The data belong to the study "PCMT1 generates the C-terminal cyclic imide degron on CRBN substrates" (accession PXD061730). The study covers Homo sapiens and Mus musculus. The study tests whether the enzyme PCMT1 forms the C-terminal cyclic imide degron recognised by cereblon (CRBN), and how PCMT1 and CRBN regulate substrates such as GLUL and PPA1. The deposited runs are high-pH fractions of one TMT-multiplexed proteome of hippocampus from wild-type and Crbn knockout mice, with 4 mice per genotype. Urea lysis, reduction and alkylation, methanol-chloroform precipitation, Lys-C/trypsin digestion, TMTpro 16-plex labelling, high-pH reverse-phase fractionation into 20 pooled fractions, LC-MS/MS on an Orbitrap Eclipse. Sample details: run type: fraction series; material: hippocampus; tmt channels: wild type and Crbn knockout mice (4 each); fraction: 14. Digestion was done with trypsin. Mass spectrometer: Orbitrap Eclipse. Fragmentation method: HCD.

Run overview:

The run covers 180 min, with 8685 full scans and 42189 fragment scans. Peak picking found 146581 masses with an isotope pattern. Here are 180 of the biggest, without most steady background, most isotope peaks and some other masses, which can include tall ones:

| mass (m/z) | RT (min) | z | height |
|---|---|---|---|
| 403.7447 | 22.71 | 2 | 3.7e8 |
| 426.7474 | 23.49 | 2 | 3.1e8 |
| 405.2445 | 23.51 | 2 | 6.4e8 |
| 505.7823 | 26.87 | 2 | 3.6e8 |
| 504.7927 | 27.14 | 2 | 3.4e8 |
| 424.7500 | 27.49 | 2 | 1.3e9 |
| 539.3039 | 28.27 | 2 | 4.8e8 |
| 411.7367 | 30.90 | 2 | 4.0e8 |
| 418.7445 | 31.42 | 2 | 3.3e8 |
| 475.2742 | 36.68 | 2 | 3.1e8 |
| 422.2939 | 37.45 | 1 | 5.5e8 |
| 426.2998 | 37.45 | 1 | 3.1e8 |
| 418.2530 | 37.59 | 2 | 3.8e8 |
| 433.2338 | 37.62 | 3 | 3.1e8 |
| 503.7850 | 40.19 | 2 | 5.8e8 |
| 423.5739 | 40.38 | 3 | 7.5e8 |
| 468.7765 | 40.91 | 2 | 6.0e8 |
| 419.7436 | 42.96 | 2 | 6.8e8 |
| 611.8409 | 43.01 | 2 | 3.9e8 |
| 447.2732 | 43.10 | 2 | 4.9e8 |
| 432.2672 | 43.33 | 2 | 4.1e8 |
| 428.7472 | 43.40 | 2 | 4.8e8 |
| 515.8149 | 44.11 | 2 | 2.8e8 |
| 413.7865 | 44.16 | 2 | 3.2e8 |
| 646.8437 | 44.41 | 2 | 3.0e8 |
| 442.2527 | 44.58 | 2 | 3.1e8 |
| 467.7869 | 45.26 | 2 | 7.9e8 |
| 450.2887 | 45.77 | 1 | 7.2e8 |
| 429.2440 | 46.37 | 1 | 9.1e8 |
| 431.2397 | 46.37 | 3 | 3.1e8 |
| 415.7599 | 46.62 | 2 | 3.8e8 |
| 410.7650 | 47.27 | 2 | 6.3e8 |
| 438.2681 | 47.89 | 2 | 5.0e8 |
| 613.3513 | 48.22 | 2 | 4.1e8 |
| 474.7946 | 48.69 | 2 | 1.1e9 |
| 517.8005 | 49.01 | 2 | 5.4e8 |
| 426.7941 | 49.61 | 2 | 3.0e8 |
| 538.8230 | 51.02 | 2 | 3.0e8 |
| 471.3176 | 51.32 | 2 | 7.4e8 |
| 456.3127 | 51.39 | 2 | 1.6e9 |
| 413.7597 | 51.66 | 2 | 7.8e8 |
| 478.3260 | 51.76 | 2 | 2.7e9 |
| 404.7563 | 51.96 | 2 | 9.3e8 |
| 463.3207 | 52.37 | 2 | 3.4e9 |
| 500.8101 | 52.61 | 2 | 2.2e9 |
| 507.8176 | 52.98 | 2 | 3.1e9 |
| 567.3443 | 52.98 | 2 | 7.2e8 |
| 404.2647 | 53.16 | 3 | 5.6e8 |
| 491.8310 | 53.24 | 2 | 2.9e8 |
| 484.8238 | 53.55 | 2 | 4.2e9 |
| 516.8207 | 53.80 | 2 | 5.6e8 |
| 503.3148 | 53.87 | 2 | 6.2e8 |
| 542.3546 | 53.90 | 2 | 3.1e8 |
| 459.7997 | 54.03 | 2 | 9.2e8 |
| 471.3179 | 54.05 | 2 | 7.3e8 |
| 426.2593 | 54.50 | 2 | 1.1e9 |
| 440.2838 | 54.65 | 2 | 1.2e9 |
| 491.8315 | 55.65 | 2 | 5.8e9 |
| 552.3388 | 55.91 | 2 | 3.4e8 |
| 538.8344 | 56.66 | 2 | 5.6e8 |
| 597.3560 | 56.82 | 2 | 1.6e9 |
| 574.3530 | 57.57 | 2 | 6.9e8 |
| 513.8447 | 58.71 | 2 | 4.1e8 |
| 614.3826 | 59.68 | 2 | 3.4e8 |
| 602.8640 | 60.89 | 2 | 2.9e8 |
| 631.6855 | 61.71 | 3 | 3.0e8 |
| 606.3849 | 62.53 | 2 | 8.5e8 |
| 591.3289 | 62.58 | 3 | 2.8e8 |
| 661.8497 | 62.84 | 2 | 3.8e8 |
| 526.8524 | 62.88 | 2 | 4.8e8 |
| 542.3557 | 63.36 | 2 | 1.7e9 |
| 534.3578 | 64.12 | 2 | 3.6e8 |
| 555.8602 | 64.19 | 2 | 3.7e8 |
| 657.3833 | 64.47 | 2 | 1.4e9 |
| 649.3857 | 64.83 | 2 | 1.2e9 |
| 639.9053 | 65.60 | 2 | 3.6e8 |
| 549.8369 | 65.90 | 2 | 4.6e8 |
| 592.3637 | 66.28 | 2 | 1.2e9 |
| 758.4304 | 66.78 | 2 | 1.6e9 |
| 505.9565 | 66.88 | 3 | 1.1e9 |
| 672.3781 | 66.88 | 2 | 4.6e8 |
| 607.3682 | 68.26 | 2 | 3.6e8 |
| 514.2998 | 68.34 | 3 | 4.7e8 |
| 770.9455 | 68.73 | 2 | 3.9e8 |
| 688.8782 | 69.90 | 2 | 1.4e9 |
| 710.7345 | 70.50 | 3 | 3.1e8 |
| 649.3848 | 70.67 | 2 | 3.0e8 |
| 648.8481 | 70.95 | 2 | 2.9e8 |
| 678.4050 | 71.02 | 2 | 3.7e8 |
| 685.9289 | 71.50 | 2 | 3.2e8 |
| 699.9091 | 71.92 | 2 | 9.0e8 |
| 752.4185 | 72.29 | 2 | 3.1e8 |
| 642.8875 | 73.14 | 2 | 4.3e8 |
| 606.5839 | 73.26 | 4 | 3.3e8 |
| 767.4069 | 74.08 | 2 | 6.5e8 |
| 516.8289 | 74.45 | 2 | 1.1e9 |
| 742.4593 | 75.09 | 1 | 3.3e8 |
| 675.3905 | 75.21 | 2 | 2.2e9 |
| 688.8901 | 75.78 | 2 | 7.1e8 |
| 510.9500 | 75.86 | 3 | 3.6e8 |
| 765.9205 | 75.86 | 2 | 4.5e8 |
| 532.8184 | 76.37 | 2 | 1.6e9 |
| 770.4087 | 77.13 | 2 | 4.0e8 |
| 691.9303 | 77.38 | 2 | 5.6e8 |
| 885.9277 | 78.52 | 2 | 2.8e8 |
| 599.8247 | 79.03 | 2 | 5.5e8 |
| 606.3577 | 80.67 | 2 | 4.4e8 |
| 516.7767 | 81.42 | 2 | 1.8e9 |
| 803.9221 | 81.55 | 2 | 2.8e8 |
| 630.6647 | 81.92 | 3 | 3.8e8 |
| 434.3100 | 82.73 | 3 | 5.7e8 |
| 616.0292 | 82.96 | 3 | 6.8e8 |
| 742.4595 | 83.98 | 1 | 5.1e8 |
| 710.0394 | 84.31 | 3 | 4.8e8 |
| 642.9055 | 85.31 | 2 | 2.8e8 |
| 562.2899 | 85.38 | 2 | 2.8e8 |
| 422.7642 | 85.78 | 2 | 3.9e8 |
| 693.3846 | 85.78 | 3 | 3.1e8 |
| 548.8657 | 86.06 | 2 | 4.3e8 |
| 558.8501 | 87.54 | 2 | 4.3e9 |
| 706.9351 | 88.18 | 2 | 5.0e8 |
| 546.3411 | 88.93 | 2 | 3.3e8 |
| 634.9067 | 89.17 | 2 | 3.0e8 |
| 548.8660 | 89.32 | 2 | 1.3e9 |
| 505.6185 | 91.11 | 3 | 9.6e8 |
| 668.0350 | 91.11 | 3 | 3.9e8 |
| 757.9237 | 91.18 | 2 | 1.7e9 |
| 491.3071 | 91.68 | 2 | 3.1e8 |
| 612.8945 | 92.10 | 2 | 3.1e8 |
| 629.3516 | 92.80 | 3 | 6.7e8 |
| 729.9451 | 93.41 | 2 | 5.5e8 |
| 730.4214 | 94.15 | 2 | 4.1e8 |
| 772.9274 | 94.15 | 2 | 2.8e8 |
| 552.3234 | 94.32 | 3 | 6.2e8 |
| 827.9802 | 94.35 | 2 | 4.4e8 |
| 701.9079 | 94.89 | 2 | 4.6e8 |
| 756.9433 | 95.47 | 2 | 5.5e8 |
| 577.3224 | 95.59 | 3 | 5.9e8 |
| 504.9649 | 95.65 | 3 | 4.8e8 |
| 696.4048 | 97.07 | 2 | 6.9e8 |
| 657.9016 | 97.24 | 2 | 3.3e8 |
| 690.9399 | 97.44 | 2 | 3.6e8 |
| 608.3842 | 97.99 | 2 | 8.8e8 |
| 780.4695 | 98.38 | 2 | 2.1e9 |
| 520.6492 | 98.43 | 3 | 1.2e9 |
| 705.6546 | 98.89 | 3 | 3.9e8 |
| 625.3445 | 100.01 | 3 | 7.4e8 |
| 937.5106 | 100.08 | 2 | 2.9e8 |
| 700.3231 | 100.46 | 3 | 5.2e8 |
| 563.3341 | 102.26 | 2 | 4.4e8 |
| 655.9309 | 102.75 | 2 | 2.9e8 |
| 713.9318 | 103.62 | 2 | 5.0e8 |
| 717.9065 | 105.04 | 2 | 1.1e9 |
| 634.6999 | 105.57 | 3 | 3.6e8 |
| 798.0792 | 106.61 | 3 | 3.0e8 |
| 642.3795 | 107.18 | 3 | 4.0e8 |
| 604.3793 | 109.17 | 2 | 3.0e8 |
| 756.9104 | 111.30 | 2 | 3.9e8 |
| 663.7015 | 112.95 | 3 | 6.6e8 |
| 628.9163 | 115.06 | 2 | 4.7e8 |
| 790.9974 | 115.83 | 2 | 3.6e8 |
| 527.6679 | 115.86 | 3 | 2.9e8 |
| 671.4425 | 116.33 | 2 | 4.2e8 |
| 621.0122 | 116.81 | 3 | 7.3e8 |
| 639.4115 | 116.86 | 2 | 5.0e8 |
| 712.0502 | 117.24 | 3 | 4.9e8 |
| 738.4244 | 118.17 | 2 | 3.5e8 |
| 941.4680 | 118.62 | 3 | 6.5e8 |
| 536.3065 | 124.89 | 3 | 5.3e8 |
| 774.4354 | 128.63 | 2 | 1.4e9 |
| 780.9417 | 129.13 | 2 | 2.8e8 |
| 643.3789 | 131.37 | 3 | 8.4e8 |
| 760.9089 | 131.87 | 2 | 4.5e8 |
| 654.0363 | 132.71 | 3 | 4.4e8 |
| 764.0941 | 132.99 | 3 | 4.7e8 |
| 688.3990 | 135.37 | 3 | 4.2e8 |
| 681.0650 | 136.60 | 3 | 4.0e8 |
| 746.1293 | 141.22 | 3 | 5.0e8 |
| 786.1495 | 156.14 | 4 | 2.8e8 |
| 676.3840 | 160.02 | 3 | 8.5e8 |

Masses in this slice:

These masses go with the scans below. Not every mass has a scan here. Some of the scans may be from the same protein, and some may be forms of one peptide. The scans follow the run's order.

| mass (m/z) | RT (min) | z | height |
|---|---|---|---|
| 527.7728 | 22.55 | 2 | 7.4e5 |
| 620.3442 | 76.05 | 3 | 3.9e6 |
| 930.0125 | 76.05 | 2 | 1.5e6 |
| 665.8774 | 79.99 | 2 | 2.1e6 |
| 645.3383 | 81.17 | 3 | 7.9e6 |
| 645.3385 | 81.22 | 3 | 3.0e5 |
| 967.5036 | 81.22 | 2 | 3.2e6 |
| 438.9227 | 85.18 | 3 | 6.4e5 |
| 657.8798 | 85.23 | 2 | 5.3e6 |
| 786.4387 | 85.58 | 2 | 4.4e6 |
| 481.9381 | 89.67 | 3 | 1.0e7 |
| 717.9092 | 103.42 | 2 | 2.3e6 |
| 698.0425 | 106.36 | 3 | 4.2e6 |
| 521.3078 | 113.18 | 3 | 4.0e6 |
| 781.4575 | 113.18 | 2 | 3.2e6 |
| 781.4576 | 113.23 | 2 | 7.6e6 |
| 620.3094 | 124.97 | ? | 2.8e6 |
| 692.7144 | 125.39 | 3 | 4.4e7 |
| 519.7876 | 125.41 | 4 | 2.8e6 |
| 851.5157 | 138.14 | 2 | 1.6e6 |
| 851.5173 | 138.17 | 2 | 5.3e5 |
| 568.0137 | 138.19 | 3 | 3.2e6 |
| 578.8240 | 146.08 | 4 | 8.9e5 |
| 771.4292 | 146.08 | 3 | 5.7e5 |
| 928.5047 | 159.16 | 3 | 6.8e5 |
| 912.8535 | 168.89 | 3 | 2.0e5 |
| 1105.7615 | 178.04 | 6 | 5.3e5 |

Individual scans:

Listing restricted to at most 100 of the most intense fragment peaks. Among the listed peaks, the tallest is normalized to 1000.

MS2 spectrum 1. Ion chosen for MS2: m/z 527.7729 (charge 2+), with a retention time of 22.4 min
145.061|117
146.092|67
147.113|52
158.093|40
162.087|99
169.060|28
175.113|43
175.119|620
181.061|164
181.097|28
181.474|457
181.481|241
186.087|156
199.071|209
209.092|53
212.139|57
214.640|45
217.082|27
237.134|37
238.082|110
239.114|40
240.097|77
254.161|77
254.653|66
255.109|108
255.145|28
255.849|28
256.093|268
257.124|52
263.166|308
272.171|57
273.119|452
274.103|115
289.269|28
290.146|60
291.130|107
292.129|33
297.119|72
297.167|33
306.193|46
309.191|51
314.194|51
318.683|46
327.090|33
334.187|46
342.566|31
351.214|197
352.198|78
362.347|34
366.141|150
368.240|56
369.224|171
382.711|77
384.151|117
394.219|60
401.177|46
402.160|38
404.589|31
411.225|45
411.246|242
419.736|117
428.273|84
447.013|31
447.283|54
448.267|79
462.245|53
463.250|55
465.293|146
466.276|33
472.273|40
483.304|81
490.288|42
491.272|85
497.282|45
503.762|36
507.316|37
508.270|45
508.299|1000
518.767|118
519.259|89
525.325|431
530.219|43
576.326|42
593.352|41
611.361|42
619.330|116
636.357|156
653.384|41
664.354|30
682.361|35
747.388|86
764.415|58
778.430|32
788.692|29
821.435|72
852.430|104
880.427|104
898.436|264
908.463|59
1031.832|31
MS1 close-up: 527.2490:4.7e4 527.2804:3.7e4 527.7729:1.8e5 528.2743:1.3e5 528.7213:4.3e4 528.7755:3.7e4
Match: [Acetyl]-SSGQQPPRR
Posterior probability: 0.99
Close rivals: none in contention
Marked peaks: 175.119 is y1 | 428.273 is y3 | 525.325 is y4 | 263.166 is y4(2+) | 653.384 is y5 | 419.736 is y7(2+) | 463.250 is y8(2+) | 217.082 is b2 | 274.103 is b3 | 402.160 is b4 | 530.219 is b5 | 880.427 is b8 | 158.093 is y1-17 | 314.194 is y2-17 | 411.246 is y3-17 | 507.316 is y4-18 | 508.299 is y4-17 | 254.653 is y4-17(2+) | 636.357 is y5-17 | 318.683 is y5-17(2+) | 764.415 is y6-17 | 382.711 is y6-17(2+) | 821.435 is y7-17 | 411.225 is y7-17(2+) | 908.463 is y8-17 | 199.071 is b2-18 | 256.093 is b3-18 | 384.151 is b4-18 | 852.430 is a8 | 518.767 is precursor-18(2+) | 519.259 is precursor-17(2+) | 145.061 is int(SG) | 186.087 is int(GQ) | 254.161 is int(PR) | 255.109 is int(SGQ-18) | 257.124 is int(QQ) | 273.119 is int(SGQ) | 351.214 is int(PPR) | 401.177 is int(SGQQ)

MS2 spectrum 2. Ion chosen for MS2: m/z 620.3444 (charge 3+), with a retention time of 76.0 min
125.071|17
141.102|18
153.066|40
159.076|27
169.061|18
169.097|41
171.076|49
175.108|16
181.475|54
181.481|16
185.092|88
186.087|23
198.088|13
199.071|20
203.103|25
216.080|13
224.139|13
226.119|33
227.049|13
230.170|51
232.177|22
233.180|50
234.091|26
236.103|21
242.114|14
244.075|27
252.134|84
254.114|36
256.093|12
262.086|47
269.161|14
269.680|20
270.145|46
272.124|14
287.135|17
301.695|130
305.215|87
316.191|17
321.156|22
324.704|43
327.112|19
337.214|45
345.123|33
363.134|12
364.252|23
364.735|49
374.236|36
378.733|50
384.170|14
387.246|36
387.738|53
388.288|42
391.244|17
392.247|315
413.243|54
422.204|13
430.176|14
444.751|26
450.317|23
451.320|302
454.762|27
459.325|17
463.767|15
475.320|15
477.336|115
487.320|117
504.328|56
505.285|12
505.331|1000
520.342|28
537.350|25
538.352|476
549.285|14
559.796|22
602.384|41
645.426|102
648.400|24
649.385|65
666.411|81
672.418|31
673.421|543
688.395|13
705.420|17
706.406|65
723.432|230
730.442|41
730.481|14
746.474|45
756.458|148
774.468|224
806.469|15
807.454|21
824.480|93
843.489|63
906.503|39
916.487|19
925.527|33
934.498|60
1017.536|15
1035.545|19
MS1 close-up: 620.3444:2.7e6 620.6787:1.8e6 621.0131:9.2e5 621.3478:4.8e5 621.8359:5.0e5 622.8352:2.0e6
Match: [TMTpro]-SLPATC[Carbamidomethyl]TTGQSK[TMTpro]
Posterior probability: 0.99
Close rivals: none in contention
Marked peaks: 451.320 is y1 | 538.352 is y2 | 269.680 is y2(2+) | 666.411 is y3 | 723.432 is y4 | 824.480 is y5 | 925.527 is y6 | 392.247 is b1 | 505.331 is b2 | 602.384 is b3 | 673.421 is b4 | 774.468 is b5 | 934.498 is b6 | 1035.545 is b7 | 520.342 is y2-18 | 648.400 is y3-18 | 649.385 is y3-17 | 324.704 is y3-18(2+) | 705.420 is y4-18 | 706.406 is y4-17 | 806.469 is y5-18 | 807.454 is y5-17 | 487.320 is b2-18 | 756.458 is b5-18 | 916.487 is b6-18 | 1017.536 is b7-18 | 364.252 is a1 | 477.336 is a2 | 645.426 is a4 | 746.474 is a5 | 906.503 is a6 | 141.102 is int(PA-28) | 159.076 is int(TG) | 169.097 is int(PA) | 175.108 is int(TT-28) | 185.092 is int(TT-18) | 186.087 is int(GQ) | 203.103 is int(TT) | 234.091 is int(TC[Carbamidomethyl]-28) | 244.075 is int(TC[Carbamidomethyl]-18) | 252.134 is int(PAT-18) | 262.086 is int(TC[Carbamidomethyl]) | 270.145 is int(PAT) | 287.135 is int(TGQ) | 345.123 is int(TC[Carbamidomethyl]T-18) | 363.134 is int(TC[Carbamidomethyl]T) | 430.176 is int(PATC[Carbamidomethyl]) | 305.215 is cleaved tag

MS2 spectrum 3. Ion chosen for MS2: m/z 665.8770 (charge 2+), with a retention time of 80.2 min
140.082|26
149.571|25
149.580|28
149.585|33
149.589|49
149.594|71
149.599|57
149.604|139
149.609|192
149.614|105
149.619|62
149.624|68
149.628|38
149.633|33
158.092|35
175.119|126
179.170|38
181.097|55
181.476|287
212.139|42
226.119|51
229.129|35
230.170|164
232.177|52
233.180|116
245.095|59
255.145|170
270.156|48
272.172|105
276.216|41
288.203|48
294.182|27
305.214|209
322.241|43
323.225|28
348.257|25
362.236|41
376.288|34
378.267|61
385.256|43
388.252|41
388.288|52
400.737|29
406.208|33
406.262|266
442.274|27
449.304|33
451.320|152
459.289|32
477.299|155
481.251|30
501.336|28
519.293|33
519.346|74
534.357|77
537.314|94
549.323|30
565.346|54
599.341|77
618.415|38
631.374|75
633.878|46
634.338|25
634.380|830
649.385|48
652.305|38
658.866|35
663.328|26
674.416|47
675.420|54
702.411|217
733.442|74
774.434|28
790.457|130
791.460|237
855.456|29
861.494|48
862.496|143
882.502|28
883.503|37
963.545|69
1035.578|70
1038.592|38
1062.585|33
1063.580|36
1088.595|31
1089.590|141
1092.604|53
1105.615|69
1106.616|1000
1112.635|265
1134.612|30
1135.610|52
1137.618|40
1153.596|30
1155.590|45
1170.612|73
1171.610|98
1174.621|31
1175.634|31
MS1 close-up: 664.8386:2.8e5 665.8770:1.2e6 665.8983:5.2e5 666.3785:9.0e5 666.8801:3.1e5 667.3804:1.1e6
Match: [TMTpro]-TAPGAPM[Oxidation]LPR
Posterior probability: 0.99
Close rivals: none in contention
Marked peaks: 175.119 is y1 | 272.172 is y2 | 385.256 is y3 | 406.262 is b1 | 477.299 is b2 | 631.374 is b4 | 702.411 is b5 | 158.092 is y1-17 | 255.145 is y2-17 | 565.346 is y5-64 | 790.457 is y8-64 | 861.494 is y9-64 | 459.289 is b2-18 | 882.502 is b7-64 | 378.267 is a1 | 449.304 is a2 | 674.416 is a5 | 633.878 is precursor-64(2+) | 305.214 is cleaved tag

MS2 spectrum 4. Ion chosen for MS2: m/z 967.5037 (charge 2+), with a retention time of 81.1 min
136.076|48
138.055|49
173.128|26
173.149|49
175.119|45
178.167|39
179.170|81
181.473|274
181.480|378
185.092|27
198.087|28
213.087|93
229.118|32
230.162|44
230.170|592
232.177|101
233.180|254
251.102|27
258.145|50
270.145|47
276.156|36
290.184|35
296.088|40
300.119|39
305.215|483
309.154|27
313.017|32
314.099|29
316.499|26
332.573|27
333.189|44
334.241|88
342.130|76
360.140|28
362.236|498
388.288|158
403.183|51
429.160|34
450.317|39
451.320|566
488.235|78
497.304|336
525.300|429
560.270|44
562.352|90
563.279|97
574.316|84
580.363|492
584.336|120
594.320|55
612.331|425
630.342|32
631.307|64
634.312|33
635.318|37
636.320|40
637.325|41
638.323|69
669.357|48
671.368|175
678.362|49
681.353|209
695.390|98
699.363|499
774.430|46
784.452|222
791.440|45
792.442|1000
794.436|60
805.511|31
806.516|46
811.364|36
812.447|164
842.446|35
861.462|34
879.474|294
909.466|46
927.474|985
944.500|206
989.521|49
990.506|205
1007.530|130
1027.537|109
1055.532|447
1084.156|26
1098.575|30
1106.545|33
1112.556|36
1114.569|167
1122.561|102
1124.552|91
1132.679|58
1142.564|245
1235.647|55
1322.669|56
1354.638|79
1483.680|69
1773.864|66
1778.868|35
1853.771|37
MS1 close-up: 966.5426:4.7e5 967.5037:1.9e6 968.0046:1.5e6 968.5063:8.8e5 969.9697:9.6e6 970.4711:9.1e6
Match: [TMTpro]-GYSSLDQSPDEK[TMTpro]
Posterior probability: 0.99
Close rivals: none in contention
Marked peaks: 451.320 is y1 | 580.363 is y2 | 695.390 is y3 | 792.442 is y4 | 879.474 is y5 | 1007.530 is y6 | 1122.561 is y7 | 1235.647 is y8 | 1322.669 is y9 | 362.236 is b1 | 525.300 is b2 | 612.331 is b3 | 699.363 is b4 | 812.447 is b5 | 927.474 is b6 | 1055.532 is b7 | 1142.564 is b8 | 1354.638 is b10 | 1483.680 is b11 | 562.352 is y2-18 | 678.362 is y3-17 | 774.430 is y4-18 | 861.462 is y5-18 | 989.521 is y6-18 | 990.506 is y6-17 | 594.320 is b3-18 | 681.353 is b4-18 | 794.436 is b5-18 | 909.466 is b6-18 | 1124.552 is b8-18 | 334.241 is a1 | 497.304 is a2 | 584.336 is a3 | 671.368 is a4 | 784.452 is a5 | 1027.537 is a7 | 1114.569 is a8 | 185.092 is int(SP) | 213.087 is int(PD) | 229.118 is int(LD) | 251.102 is int(YS) | 300.119 is int(SPD) | 342.130 is int(PDE) | 403.183 is int(SSLD) | 429.160 is int(SPDE) | 136.076 is immonium Y | 305.215 is cleaved tag

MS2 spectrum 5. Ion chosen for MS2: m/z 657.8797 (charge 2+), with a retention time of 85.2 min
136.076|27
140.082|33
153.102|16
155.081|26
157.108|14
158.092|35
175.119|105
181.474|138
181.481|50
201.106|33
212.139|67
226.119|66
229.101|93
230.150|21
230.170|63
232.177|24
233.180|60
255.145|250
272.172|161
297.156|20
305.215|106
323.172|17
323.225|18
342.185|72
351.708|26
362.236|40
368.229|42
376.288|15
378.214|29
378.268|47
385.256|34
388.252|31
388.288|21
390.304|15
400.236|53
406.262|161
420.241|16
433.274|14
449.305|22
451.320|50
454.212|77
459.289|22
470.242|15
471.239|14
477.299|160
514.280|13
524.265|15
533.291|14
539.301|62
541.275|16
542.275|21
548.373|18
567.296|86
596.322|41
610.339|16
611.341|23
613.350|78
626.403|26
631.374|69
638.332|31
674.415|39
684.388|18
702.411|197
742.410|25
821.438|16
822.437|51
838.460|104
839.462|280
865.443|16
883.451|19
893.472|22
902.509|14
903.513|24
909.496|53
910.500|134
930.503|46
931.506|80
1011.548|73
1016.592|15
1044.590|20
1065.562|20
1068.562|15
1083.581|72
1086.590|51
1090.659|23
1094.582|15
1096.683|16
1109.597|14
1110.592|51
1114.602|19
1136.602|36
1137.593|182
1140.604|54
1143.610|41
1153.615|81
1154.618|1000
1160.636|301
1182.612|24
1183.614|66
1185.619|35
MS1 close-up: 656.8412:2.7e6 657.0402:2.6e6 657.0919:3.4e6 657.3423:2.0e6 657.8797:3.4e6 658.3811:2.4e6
Compared with scan 3, this peptide measures about 15.99 Da lighter. The peaks in common include scan 3's b1, b2, b4, b5, y1, y2 and y3.
Match: [TMTpro]-TAPGAPMLPR
Posterior probability: 0.99
Close rivals: none in contention
Marked peaks: 175.119 is y1 | 272.172 is y2 | 385.256 is y3 | 613.350 is y5 | 684.388 is y6 | 838.460 is y8 | 909.496 is y9 | 406.262 is b1 | 477.299 is b2 | 631.374 is b4 | 702.411 is b5 | 930.503 is b7 | 157.108 is y1-18 | 158.092 is y1-17 | 255.145 is y2-17 | 368.229 is y3-17 | 596.322 is y5-17 | 821.438 is y8-17 | 459.289 is b2-18 | 378.268 is a1 | 449.305 is a2 | 674.415 is a5 | 902.509 is a7 | 226.119 is int(APG) | 297.156 is int(APGA) | 323.172 is int(PGAP) | 342.185 is int(PML) | 454.212 is int(PGAPM) | 567.296 is int(PGAPML) | 305.215 is cleaved tag

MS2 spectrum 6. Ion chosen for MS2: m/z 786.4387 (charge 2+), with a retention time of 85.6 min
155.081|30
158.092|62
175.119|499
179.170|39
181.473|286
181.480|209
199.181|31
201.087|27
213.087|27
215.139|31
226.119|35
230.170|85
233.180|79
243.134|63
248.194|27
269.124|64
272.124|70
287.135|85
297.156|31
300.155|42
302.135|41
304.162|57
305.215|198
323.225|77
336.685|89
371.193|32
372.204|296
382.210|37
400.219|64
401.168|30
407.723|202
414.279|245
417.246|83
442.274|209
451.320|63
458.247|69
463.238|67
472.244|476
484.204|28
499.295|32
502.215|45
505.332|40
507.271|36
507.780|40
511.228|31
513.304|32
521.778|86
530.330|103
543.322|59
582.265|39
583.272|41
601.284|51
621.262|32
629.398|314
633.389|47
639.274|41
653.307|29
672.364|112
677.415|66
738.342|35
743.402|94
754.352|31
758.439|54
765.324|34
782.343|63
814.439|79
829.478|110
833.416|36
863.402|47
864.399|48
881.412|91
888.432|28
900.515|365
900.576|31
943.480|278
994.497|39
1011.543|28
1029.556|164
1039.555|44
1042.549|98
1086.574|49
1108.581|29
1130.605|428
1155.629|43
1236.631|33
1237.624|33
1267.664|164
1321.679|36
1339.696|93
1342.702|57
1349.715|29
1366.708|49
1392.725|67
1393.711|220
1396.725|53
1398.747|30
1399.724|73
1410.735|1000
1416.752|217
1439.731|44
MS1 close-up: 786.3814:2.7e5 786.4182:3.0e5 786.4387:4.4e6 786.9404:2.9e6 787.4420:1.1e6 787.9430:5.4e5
Match: [TMTpro]-HTEAAEVLLER
Posterior probability: 0.99
Close rivals: none in contention
Marked peaks: 175.119 is y1 | 304.162 is y2 | 417.246 is y3 | 530.330 is y4 | 629.398 is y5 | 758.439 is y6 | 829.478 is y7 | 900.515 is y8 | 1029.556 is y9 | 1130.605 is y10 | 442.274 is b1 | 543.322 is b2 | 672.364 is b3 | 743.402 is b4 | 814.439 is b5 | 407.723 is b5(2+) | 943.480 is b6 | 472.244 is b6(2+) | 1042.549 is b7 | 521.778 is b7(2+) | 1155.629 is b8 | 158.092 is y1-17 | 287.135 is y2-17 | 400.219 is y3-17 | 513.304 is y4-17 | 1011.543 is y9-18 | 463.238 is b6-18(2+) | 414.279 is a1 | 201.087 is int(EA) | 215.139 is int(LE-28) | 243.134 is int(LE) | 272.124 is int(EAA) | 300.155 is int(AEV) | 302.135 is int(TEA) | 371.193 is int(AAEV) | 401.168 is int(EAAE) | 305.215 is cleaved tag

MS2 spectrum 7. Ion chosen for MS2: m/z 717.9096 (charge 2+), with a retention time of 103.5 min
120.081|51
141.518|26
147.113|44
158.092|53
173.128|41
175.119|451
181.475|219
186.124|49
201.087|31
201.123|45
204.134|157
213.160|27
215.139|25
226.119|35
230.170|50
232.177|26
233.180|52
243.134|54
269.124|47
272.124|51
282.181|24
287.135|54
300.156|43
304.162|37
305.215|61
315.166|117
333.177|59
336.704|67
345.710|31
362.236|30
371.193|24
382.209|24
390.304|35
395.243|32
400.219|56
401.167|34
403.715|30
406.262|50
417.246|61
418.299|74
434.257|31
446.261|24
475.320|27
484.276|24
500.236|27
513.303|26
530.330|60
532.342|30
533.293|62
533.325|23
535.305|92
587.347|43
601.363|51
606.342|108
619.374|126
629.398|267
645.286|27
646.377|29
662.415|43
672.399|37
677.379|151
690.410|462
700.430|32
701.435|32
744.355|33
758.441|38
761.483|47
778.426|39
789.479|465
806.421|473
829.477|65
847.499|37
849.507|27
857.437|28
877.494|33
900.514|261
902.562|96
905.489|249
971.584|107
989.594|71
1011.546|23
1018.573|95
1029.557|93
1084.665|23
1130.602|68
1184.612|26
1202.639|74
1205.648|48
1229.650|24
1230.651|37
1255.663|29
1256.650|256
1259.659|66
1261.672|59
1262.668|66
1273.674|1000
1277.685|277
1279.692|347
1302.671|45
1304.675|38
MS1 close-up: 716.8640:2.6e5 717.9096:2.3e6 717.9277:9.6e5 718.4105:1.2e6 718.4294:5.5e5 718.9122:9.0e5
Against scan 6, the neutral mass is about 137.06 Da lighter. Recurring here: that scan's y2, y3, y4, y5, y6, y7, y8 and y9. Shifted by that mass: that scan's b2 to 406.262 (b1 here), b3 to 535.305 (b2 here), b4 to 606.342 (b3 here), b5 to 677.379 (b4 here), b6 to 806.421 (b5 here).
Match: [TMTpro]-TEAAEVLLER
Posterior probability: 0.99
Close rivals: none in contention
Marked peaks: 175.119 is y1 | 304.162 is y2 | 417.246 is y3 | 530.330 is y4 | 629.398 is y5 | 758.441 is y6 | 829.477 is y7 | 900.514 is y8 | 1029.557 is y9 | 406.262 is b1 | 535.305 is b2 | 606.342 is b3 | 677.379 is b4 | 806.421 is b5 | 905.489 is b6 | 1018.573 is b7 | 158.092 is y1-17 | 287.135 is y2-17 | 400.219 is y3-17 | 513.303 is y4-17 | 1011.546 is y9-18 | 778.426 is a5 | 877.494 is a6 | 272.124 is int(EAA) | 300.156 is int(AEV) | 371.193 is int(AAEV) | 401.167 is int(EAAE) | 305.215 is cleaved tag

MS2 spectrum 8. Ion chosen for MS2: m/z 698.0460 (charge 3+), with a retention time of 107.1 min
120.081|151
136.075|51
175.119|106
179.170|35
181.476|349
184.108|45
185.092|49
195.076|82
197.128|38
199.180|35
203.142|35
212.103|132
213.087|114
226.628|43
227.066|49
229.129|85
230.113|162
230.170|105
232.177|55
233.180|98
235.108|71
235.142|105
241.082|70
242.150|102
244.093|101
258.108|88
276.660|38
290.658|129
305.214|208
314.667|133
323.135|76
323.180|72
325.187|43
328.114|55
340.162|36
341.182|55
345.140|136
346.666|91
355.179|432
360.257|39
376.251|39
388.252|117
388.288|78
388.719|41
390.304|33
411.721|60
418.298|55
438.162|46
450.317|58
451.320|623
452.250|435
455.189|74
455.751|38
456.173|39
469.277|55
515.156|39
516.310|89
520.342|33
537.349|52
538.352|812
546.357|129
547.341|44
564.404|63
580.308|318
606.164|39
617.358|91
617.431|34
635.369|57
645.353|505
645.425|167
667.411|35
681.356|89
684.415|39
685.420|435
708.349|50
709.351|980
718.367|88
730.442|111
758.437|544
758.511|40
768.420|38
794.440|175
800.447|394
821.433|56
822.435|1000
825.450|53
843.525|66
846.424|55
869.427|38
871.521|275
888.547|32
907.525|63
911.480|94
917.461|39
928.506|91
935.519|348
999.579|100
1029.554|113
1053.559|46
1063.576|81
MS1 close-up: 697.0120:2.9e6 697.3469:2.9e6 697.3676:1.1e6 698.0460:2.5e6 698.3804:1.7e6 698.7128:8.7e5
Match: [TMTpro]-M[Oxidation]QELLQTQDFSK[TMTpro]
Posterior probability: 0.99
Close rivals: none in contention
Marked peaks: 451.320 is y1 | 538.352 is y2 | 685.420 is y3 | 800.447 is y4 | 928.506 is y5 | 1029.554 is y6 | 452.250 is b1 | 580.308 is b2 | 709.351 is b3 | 822.435 is b4 | 935.519 is b5 | 1063.576 is b6 | 520.342 is y2-18 | 667.411 is y3-18 | 911.480 is y5-17 | 455.751 is y5-18(2+) | 516.310 is b2-64 | 645.353 is b3-64 | 758.437 is b4-64 | 871.521 is b5-64 | 999.579 is b6-64 | 681.356 is a3 | 794.440 is a4 | 907.525 is a5 | 212.103 is int(QT-18) | 230.113 is int(QT) | 235.108 is int(FS) | 242.150 is int(LQ) | 244.093 is int(QD) | 258.108 is int(QE) | 345.140 is int(TQD) | 120.081 is immonium F | 305.214 is cleaved tag

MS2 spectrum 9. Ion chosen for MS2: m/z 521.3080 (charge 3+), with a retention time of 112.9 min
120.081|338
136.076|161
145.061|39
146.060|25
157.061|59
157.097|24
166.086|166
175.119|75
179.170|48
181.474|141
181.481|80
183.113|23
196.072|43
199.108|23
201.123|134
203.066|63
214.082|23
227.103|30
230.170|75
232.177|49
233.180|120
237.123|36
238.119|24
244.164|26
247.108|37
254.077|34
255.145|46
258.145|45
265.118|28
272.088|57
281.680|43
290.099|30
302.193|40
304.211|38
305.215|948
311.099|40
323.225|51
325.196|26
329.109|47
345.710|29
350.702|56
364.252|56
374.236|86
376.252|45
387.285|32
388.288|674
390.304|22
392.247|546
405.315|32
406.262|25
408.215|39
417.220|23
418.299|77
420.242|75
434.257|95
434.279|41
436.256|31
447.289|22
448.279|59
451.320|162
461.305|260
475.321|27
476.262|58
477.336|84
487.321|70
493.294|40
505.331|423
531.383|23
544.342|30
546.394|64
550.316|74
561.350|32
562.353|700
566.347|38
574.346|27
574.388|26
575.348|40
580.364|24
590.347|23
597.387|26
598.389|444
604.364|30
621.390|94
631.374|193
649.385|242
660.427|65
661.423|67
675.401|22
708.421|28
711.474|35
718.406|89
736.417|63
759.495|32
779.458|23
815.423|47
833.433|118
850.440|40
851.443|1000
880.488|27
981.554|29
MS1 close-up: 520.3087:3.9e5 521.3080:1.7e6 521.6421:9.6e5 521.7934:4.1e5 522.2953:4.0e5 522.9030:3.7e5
Match: [TMTpro]-SLGSSDLK[TMTpro]F
Posterior probability: 0.99
Close rivals: none in contention
Marked peaks: 166.086 is y1 | 598.389 is y2 | 711.474 is y3 | 392.247 is b1 | 505.331 is b2 | 562.353 is b3 | 649.385 is b4 | 736.417 is b5 | 851.443 is b6 | 487.321 is b2-18 | 544.342 is b3-18 | 631.374 is b4-18 | 718.406 is b5-18 | 833.433 is b6-18 | 364.252 is a1 | 477.336 is a2 | 621.390 is a4 | 708.421 is a5 | 145.061 is int(GS) | 203.066 is int(SD) | 258.145 is int(LGS) | 272.088 is int(SSD-18) | 290.099 is int(SSD) | 546.394 is int(LK[TMTpro]) | 661.423 is int(DLK[TMTpro]) | 120.081 is immonium F | 305.215 is cleaved tag

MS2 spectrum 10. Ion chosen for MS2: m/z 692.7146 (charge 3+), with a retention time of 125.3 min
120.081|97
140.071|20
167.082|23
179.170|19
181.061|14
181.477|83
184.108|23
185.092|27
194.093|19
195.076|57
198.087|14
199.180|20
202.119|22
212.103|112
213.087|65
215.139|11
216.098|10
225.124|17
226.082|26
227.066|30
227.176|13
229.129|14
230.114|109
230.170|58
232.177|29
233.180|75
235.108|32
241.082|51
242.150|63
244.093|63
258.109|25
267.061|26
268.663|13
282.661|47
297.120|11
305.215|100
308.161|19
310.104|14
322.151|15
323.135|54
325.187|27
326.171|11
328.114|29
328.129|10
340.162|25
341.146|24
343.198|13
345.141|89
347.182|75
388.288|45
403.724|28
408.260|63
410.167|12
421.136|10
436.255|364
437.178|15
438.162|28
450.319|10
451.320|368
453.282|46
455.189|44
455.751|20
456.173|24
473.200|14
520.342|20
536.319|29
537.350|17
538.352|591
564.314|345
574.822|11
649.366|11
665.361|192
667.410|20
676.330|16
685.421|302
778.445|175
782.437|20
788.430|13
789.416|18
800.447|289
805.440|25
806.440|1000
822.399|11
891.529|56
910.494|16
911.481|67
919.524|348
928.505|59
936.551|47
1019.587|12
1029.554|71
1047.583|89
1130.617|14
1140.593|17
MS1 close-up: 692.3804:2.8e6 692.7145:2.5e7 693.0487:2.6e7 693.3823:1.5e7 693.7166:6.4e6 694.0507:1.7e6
Compared with scan 8, the neutral mass is about 15.99 Da lighter. The peaks in common include scan 8's y1, y2, y3, y4, y5 and y6. Shifted by that mass: that scan's b1 to 436.255, b2 to 564.314, b4 to 806.440, b5 to 919.524, b6 to 1047.583.
Match: [TMTpro]-MQELLQTQDFSK[TMTpro]
Posterior probability: 0.99
Close rivals: none in contention
Marked peaks: 451.320 is y1 | 538.352 is y2 | 685.421 is y3 | 800.447 is y4 | 928.505 is y5 | 1029.554 is y6 | 436.255 is b1 | 564.314 is b2 | 806.440 is b4 | 919.524 is b5 | 1047.583 is b6 | 520.342 is y2-18 | 667.410 is y3-18 | 782.437 is y4-18 | 910.494 is y5-18 | 911.481 is y5-17 | 455.751 is y5-18(2+) | 1140.593 is y7-17 | 676.330 is b3-17 | 788.430 is b4-18 | 789.416 is b4-17 | 1130.617 is b7-18 | 408.260 is a1 | 536.319 is a2 | 665.361 is a3 | 778.445 is a4 | 891.529 is a5 | 1019.587 is a6 | 199.180 is int(LL-28) | 202.119 is int(QT-28) | 212.103 is int(QT-18) | 216.098 is int(QD-28) | 227.176 is int(LL) | 230.114 is int(QT) | 235.108 is int(FS) | 242.150 is int(LQ) | 244.093 is int(QD) | 258.109 is int(QE) | 325.187 is int(LQT-18) | 343.198 is int(LQT) | 345.141 is int(TQD) | 473.200 is int(QTQD) | 120.081 is immonium F | 305.215 is cleaved tag

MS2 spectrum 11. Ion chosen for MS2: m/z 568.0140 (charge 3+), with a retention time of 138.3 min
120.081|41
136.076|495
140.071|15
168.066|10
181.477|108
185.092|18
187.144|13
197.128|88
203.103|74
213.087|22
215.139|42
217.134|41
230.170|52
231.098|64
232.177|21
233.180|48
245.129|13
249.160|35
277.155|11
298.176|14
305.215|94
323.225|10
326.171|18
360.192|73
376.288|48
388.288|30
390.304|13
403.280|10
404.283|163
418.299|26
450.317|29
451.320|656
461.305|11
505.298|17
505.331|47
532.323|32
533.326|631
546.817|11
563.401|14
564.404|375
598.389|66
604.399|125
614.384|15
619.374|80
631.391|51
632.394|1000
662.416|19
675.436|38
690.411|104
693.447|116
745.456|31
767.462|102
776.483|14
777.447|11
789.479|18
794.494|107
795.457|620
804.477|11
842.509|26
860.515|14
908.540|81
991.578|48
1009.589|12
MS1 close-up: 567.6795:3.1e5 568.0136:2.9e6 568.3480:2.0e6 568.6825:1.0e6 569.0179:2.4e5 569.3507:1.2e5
Match: [TMTpro]-VEVYLTELK[TMTpro]
Posterior probability: 0.99
Close rivals: none in contention
Marked peaks: 451.320 is y1 | 564.404 is y2 | 693.447 is y3 | 794.494 is y4 | 404.283 is b1 | 533.326 is b2 | 632.394 is b3 | 795.457 is b4 | 908.540 is b5 | 1009.589 is b6 | 675.436 is y3-18 | 776.483 is y4-18 | 614.384 is b3-18 | 777.447 is b4-18 | 991.578 is b6-18 | 376.288 is a1 | 505.331 is a2 | 604.399 is a3 | 767.462 is a4 | 187.144 is int(LT-28) | 197.128 is int(LT-18) | 203.103 is int(TE-28) | 213.087 is int(TE-18) | 215.139 is int(LT) | 231.098 is int(TE) | 249.160 is int(YL-28) | 277.155 is int(YL) | 136.076 is immonium Y | 305.215 is cleaved tag

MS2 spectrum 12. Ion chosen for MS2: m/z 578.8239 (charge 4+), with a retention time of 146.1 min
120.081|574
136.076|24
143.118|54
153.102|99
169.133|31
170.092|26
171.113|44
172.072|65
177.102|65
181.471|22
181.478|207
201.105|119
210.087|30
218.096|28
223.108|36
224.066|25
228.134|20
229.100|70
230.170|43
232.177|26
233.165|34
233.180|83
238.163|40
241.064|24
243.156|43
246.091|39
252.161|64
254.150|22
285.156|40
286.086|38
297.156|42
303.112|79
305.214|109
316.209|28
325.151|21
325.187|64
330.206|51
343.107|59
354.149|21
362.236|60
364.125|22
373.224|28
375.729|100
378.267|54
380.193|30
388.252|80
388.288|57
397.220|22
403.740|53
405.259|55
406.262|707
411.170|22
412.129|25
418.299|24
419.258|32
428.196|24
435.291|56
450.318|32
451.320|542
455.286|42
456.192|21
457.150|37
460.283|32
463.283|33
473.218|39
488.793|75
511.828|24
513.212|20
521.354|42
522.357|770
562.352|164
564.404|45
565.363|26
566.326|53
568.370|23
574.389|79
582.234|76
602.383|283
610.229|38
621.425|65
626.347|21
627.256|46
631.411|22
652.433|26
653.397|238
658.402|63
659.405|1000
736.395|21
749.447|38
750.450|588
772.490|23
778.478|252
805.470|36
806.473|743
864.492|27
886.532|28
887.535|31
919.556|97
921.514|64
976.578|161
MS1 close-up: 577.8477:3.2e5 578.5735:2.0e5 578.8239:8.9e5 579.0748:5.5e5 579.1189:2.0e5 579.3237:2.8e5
Match: [TMTpro]-TPVGFIGLGNMGNPMAK[TMTpro]
Posterior probability: 0.99
Close rivals: none in contention
Marked peaks: 451.320 is y1 | 522.357 is y2 | 653.397 is y3 | 750.450 is y4 | 375.729 is y4(2+) | 864.492 is y5 | 921.514 is y6 | 406.262 is b1 | 602.383 is b3 | 659.405 is b4 | 806.473 is b5 | 919.556 is b6 | 976.578 is b7 | 378.267 is a1 | 574.389 is a3 | 631.411 is a4 | 778.478 is a5 | 143.118 is int(IG-28) | 171.113 is int(IG) | 172.072 is int(GN) | 201.105 is int(PM-28) | 218.096 is int(NM-28) | 228.134 is int(GLG) | 229.100 is int(PM) | 246.091 is int(NM) | 254.150 is int(PVG) | 285.156 is int(LGN) | 303.112 is int(GNM) | 120.081 is immonium F | 305.214 is cleaved tag

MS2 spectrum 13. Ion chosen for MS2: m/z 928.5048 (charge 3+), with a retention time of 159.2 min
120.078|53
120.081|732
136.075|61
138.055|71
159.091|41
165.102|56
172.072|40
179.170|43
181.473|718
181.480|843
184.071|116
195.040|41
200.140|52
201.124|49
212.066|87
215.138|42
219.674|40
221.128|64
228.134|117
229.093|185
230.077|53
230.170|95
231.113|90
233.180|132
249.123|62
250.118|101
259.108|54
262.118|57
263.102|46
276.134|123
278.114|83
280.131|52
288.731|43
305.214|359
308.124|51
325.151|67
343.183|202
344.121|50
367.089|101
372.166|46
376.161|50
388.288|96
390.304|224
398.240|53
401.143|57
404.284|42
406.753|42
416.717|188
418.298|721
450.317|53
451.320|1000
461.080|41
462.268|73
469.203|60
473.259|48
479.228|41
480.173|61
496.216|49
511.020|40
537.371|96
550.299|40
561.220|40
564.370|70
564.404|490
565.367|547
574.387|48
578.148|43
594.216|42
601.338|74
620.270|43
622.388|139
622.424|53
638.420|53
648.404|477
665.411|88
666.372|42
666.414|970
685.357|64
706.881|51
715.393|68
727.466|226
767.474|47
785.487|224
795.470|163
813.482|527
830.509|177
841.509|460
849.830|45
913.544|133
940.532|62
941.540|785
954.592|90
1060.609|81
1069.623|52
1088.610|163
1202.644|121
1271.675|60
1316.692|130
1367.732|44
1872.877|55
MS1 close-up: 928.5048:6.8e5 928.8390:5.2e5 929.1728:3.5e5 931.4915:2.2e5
Match: [TMTpro]-LFTFQFNNLGNNDINYIK[TMTpro]
Posterior probability: 0.99
Close rivals: none in contention
Marked peaks: 451.320 is y1 | 564.404 is y2 | 727.466 is y3 | 841.509 is y4 | 954.592 is y5 | 1069.623 is y6 | 418.298 is b1 | 565.367 is b2 | 666.414 is b3 | 813.482 is b4 | 941.540 is b5 | 1088.610 is b6 | 1202.644 is b7 | 1316.692 is b8 | 648.404 is b3-18 | 795.470 is b4-18 | 390.304 is a1 | 537.371 is a2 | 638.420 is a3 | 785.487 is a4 | 913.544 is a5 | 1060.609 is a6 | 172.072 is int(GN) | 200.140 is int(NL-28) | 221.128 is int(FT-28) | 228.134 is int(NL) | 229.093 is int(NN) | 230.077 is int(ND) | 231.113 is int(FT-18) | 249.123 is int(FT) | 250.118 is int(NY-28) | 262.118 is int(FN) | 276.134 is int(FQ) | 278.114 is int(NY) | 344.121 is int(NND) | 376.161 is int(FNN) | 401.143 is int(GNND) | 120.081 is immonium F | 136.075 is immonium Y | 305.214 is cleaved tag

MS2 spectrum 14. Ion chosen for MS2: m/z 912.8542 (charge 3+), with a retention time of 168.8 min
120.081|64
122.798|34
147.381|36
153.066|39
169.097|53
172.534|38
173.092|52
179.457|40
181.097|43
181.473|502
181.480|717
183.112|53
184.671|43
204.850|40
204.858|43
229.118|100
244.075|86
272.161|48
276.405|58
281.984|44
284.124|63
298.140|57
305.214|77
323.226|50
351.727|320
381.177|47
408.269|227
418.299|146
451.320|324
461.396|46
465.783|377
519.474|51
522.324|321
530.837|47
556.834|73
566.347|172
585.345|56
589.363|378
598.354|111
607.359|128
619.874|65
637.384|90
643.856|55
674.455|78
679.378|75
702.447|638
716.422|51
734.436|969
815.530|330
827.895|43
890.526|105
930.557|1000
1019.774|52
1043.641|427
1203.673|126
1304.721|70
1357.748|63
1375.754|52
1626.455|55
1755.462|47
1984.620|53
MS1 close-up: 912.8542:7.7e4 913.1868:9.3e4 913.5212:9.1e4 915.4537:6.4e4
Match: [TMTpro]-IGNILDLC[Carbamidomethyl]TALSALSGVPADK[TMTpro]
Posterior probability: 0.99
Close rivals: none in contention
Marked peaks: 451.320 is y1 | 566.347 is y2 | 637.384 is y3 | 734.436 is y4 | 890.526 is y6 | 418.299 is b1 | 589.363 is b3 | 702.447 is b4 | 815.530 is b5 | 930.557 is b6 | 1043.641 is b7 | 1203.673 is b8 | 1304.721 is b9 | 1375.754 is b10 | 716.422 is y4-18 | 1357.748 is b10-18 | 674.455 is a4 | 169.097 is int(PA) | 173.092 is int(TA) | 229.118 is int(LD) | 272.161 is int(ALS) | 284.124 is int(PAD) | 305.214 is cleaved tag

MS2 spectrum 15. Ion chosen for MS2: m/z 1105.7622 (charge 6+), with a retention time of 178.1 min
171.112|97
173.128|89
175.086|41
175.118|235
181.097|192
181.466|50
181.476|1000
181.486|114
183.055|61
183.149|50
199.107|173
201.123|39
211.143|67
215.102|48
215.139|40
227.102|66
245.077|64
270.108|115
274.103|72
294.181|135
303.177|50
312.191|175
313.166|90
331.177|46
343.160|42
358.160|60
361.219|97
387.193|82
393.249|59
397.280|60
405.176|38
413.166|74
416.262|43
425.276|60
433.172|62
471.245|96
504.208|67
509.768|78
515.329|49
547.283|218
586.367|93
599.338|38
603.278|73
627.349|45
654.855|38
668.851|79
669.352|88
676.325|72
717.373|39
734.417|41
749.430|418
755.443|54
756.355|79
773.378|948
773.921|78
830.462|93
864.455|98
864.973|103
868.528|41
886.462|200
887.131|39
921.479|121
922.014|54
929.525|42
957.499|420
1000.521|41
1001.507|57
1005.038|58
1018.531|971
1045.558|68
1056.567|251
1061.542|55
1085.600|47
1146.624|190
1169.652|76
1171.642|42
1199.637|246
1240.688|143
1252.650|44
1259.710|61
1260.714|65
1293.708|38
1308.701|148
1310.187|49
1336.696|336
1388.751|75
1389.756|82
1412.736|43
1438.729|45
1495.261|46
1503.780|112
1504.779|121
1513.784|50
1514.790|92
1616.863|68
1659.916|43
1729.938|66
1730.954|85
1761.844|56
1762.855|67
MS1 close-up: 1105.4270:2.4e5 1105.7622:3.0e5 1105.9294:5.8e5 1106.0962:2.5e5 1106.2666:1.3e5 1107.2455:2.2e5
Match: no peptide assigned

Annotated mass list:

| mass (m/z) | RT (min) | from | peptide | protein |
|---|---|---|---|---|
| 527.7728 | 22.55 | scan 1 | [Acetyl]-SSGQQPPRR | Wasl |
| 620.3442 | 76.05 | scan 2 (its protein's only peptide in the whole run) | [TMTpro]-SLPATC[Carbamidomethyl]TTGQSK[TMTpro] | Osbpl6 (rests on one peptide) |
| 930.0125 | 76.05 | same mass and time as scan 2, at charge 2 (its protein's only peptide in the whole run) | [TMTpro]-SLPATC[Carbamidomethyl]TTGQSK[TMTpro] | Osbpl6 (rests on one peptide) |
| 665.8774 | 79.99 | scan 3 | [TMTpro]-TAPGAPM[Oxidation]LPR | Sart3 |
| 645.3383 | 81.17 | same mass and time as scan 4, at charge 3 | [TMTpro]-GYSSLDQSPDEK[TMTpro] | Fam219a |
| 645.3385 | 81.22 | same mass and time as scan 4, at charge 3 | [TMTpro]-GYSSLDQSPDEK[TMTpro] | Fam219a |
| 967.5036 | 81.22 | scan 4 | [TMTpro]-GYSSLDQSPDEK[TMTpro] | Fam219a |
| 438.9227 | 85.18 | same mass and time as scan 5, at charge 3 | [TMTpro]-TAPGAPMLPR | Sart3 |
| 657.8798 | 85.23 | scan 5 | [TMTpro]-TAPGAPMLPR | Sart3 |
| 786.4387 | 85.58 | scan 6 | [TMTpro]-HTEAAEVLLER | Hibch |
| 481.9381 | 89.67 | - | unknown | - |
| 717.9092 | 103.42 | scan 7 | [TMTpro]-TEAAEVLLER | Hibch |
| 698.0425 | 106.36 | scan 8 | [TMTpro]-M[Oxidation]QELLQTQDFSK[TMTpro] | Ehd1 |
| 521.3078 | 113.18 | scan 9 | [TMTpro]-SLGSSDLK[TMTpro]F | Hibch |
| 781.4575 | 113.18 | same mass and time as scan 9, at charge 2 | [TMTpro]-SLGSSDLK[TMTpro]F | Hibch |
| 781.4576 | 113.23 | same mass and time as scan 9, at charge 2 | [TMTpro]-SLGSSDLK[TMTpro]F | Hibch |
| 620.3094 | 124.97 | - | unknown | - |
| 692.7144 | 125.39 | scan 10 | [TMTpro]-MQELLQTQDFSK[TMTpro] | Ehd1 |
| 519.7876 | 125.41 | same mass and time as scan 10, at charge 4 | [TMTpro]-MQELLQTQDFSK[TMTpro] | Ehd1 |
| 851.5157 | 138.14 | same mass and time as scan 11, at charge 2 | [TMTpro]-VEVYLTELK[TMTpro] | Usp15 |
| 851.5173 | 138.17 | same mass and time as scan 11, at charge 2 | [TMTpro]-VEVYLTELK[TMTpro] | Usp15 |
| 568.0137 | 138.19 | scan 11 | [TMTpro]-VEVYLTELK[TMTpro] | Usp15 |
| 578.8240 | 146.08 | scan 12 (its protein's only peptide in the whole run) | [TMTpro]-TPVGFIGLGNMGNPMAK[TMTpro] | Hibadh (rests on one peptide) |
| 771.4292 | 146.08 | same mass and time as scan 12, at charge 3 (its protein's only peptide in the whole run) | [TMTpro]-TPVGFIGLGNMGNPMAK[TMTpro] | Hibadh (rests on one peptide) |
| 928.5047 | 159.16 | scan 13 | [TMTpro]-LFTFQFNNLGNNDINYIK[TMTpro] | Usp15 |
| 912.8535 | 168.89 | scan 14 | [TMTpro]-IGNILDLC[Carbamidomethyl]TALSALSGVPADK[TMTpro] | Usp15 |
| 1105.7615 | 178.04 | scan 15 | unknown | - |

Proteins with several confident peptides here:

- Scans 6, 7 and 9: 3 peptides of 3-hydroxyisobutyryl-CoA hydrolase, mitochondrial (Hibch, Q8QZS1). These scans cover residues 31-41 and 377-385 of its 385 residues.
- Scans 11, 13 and 14: 3 peptides of Ubiquitin carboxyl-terminal hydrolase 15 (Usp15, Q8R5H1). These scans cover residues 129-137, 499-519 and 711-728 of its 981 residues.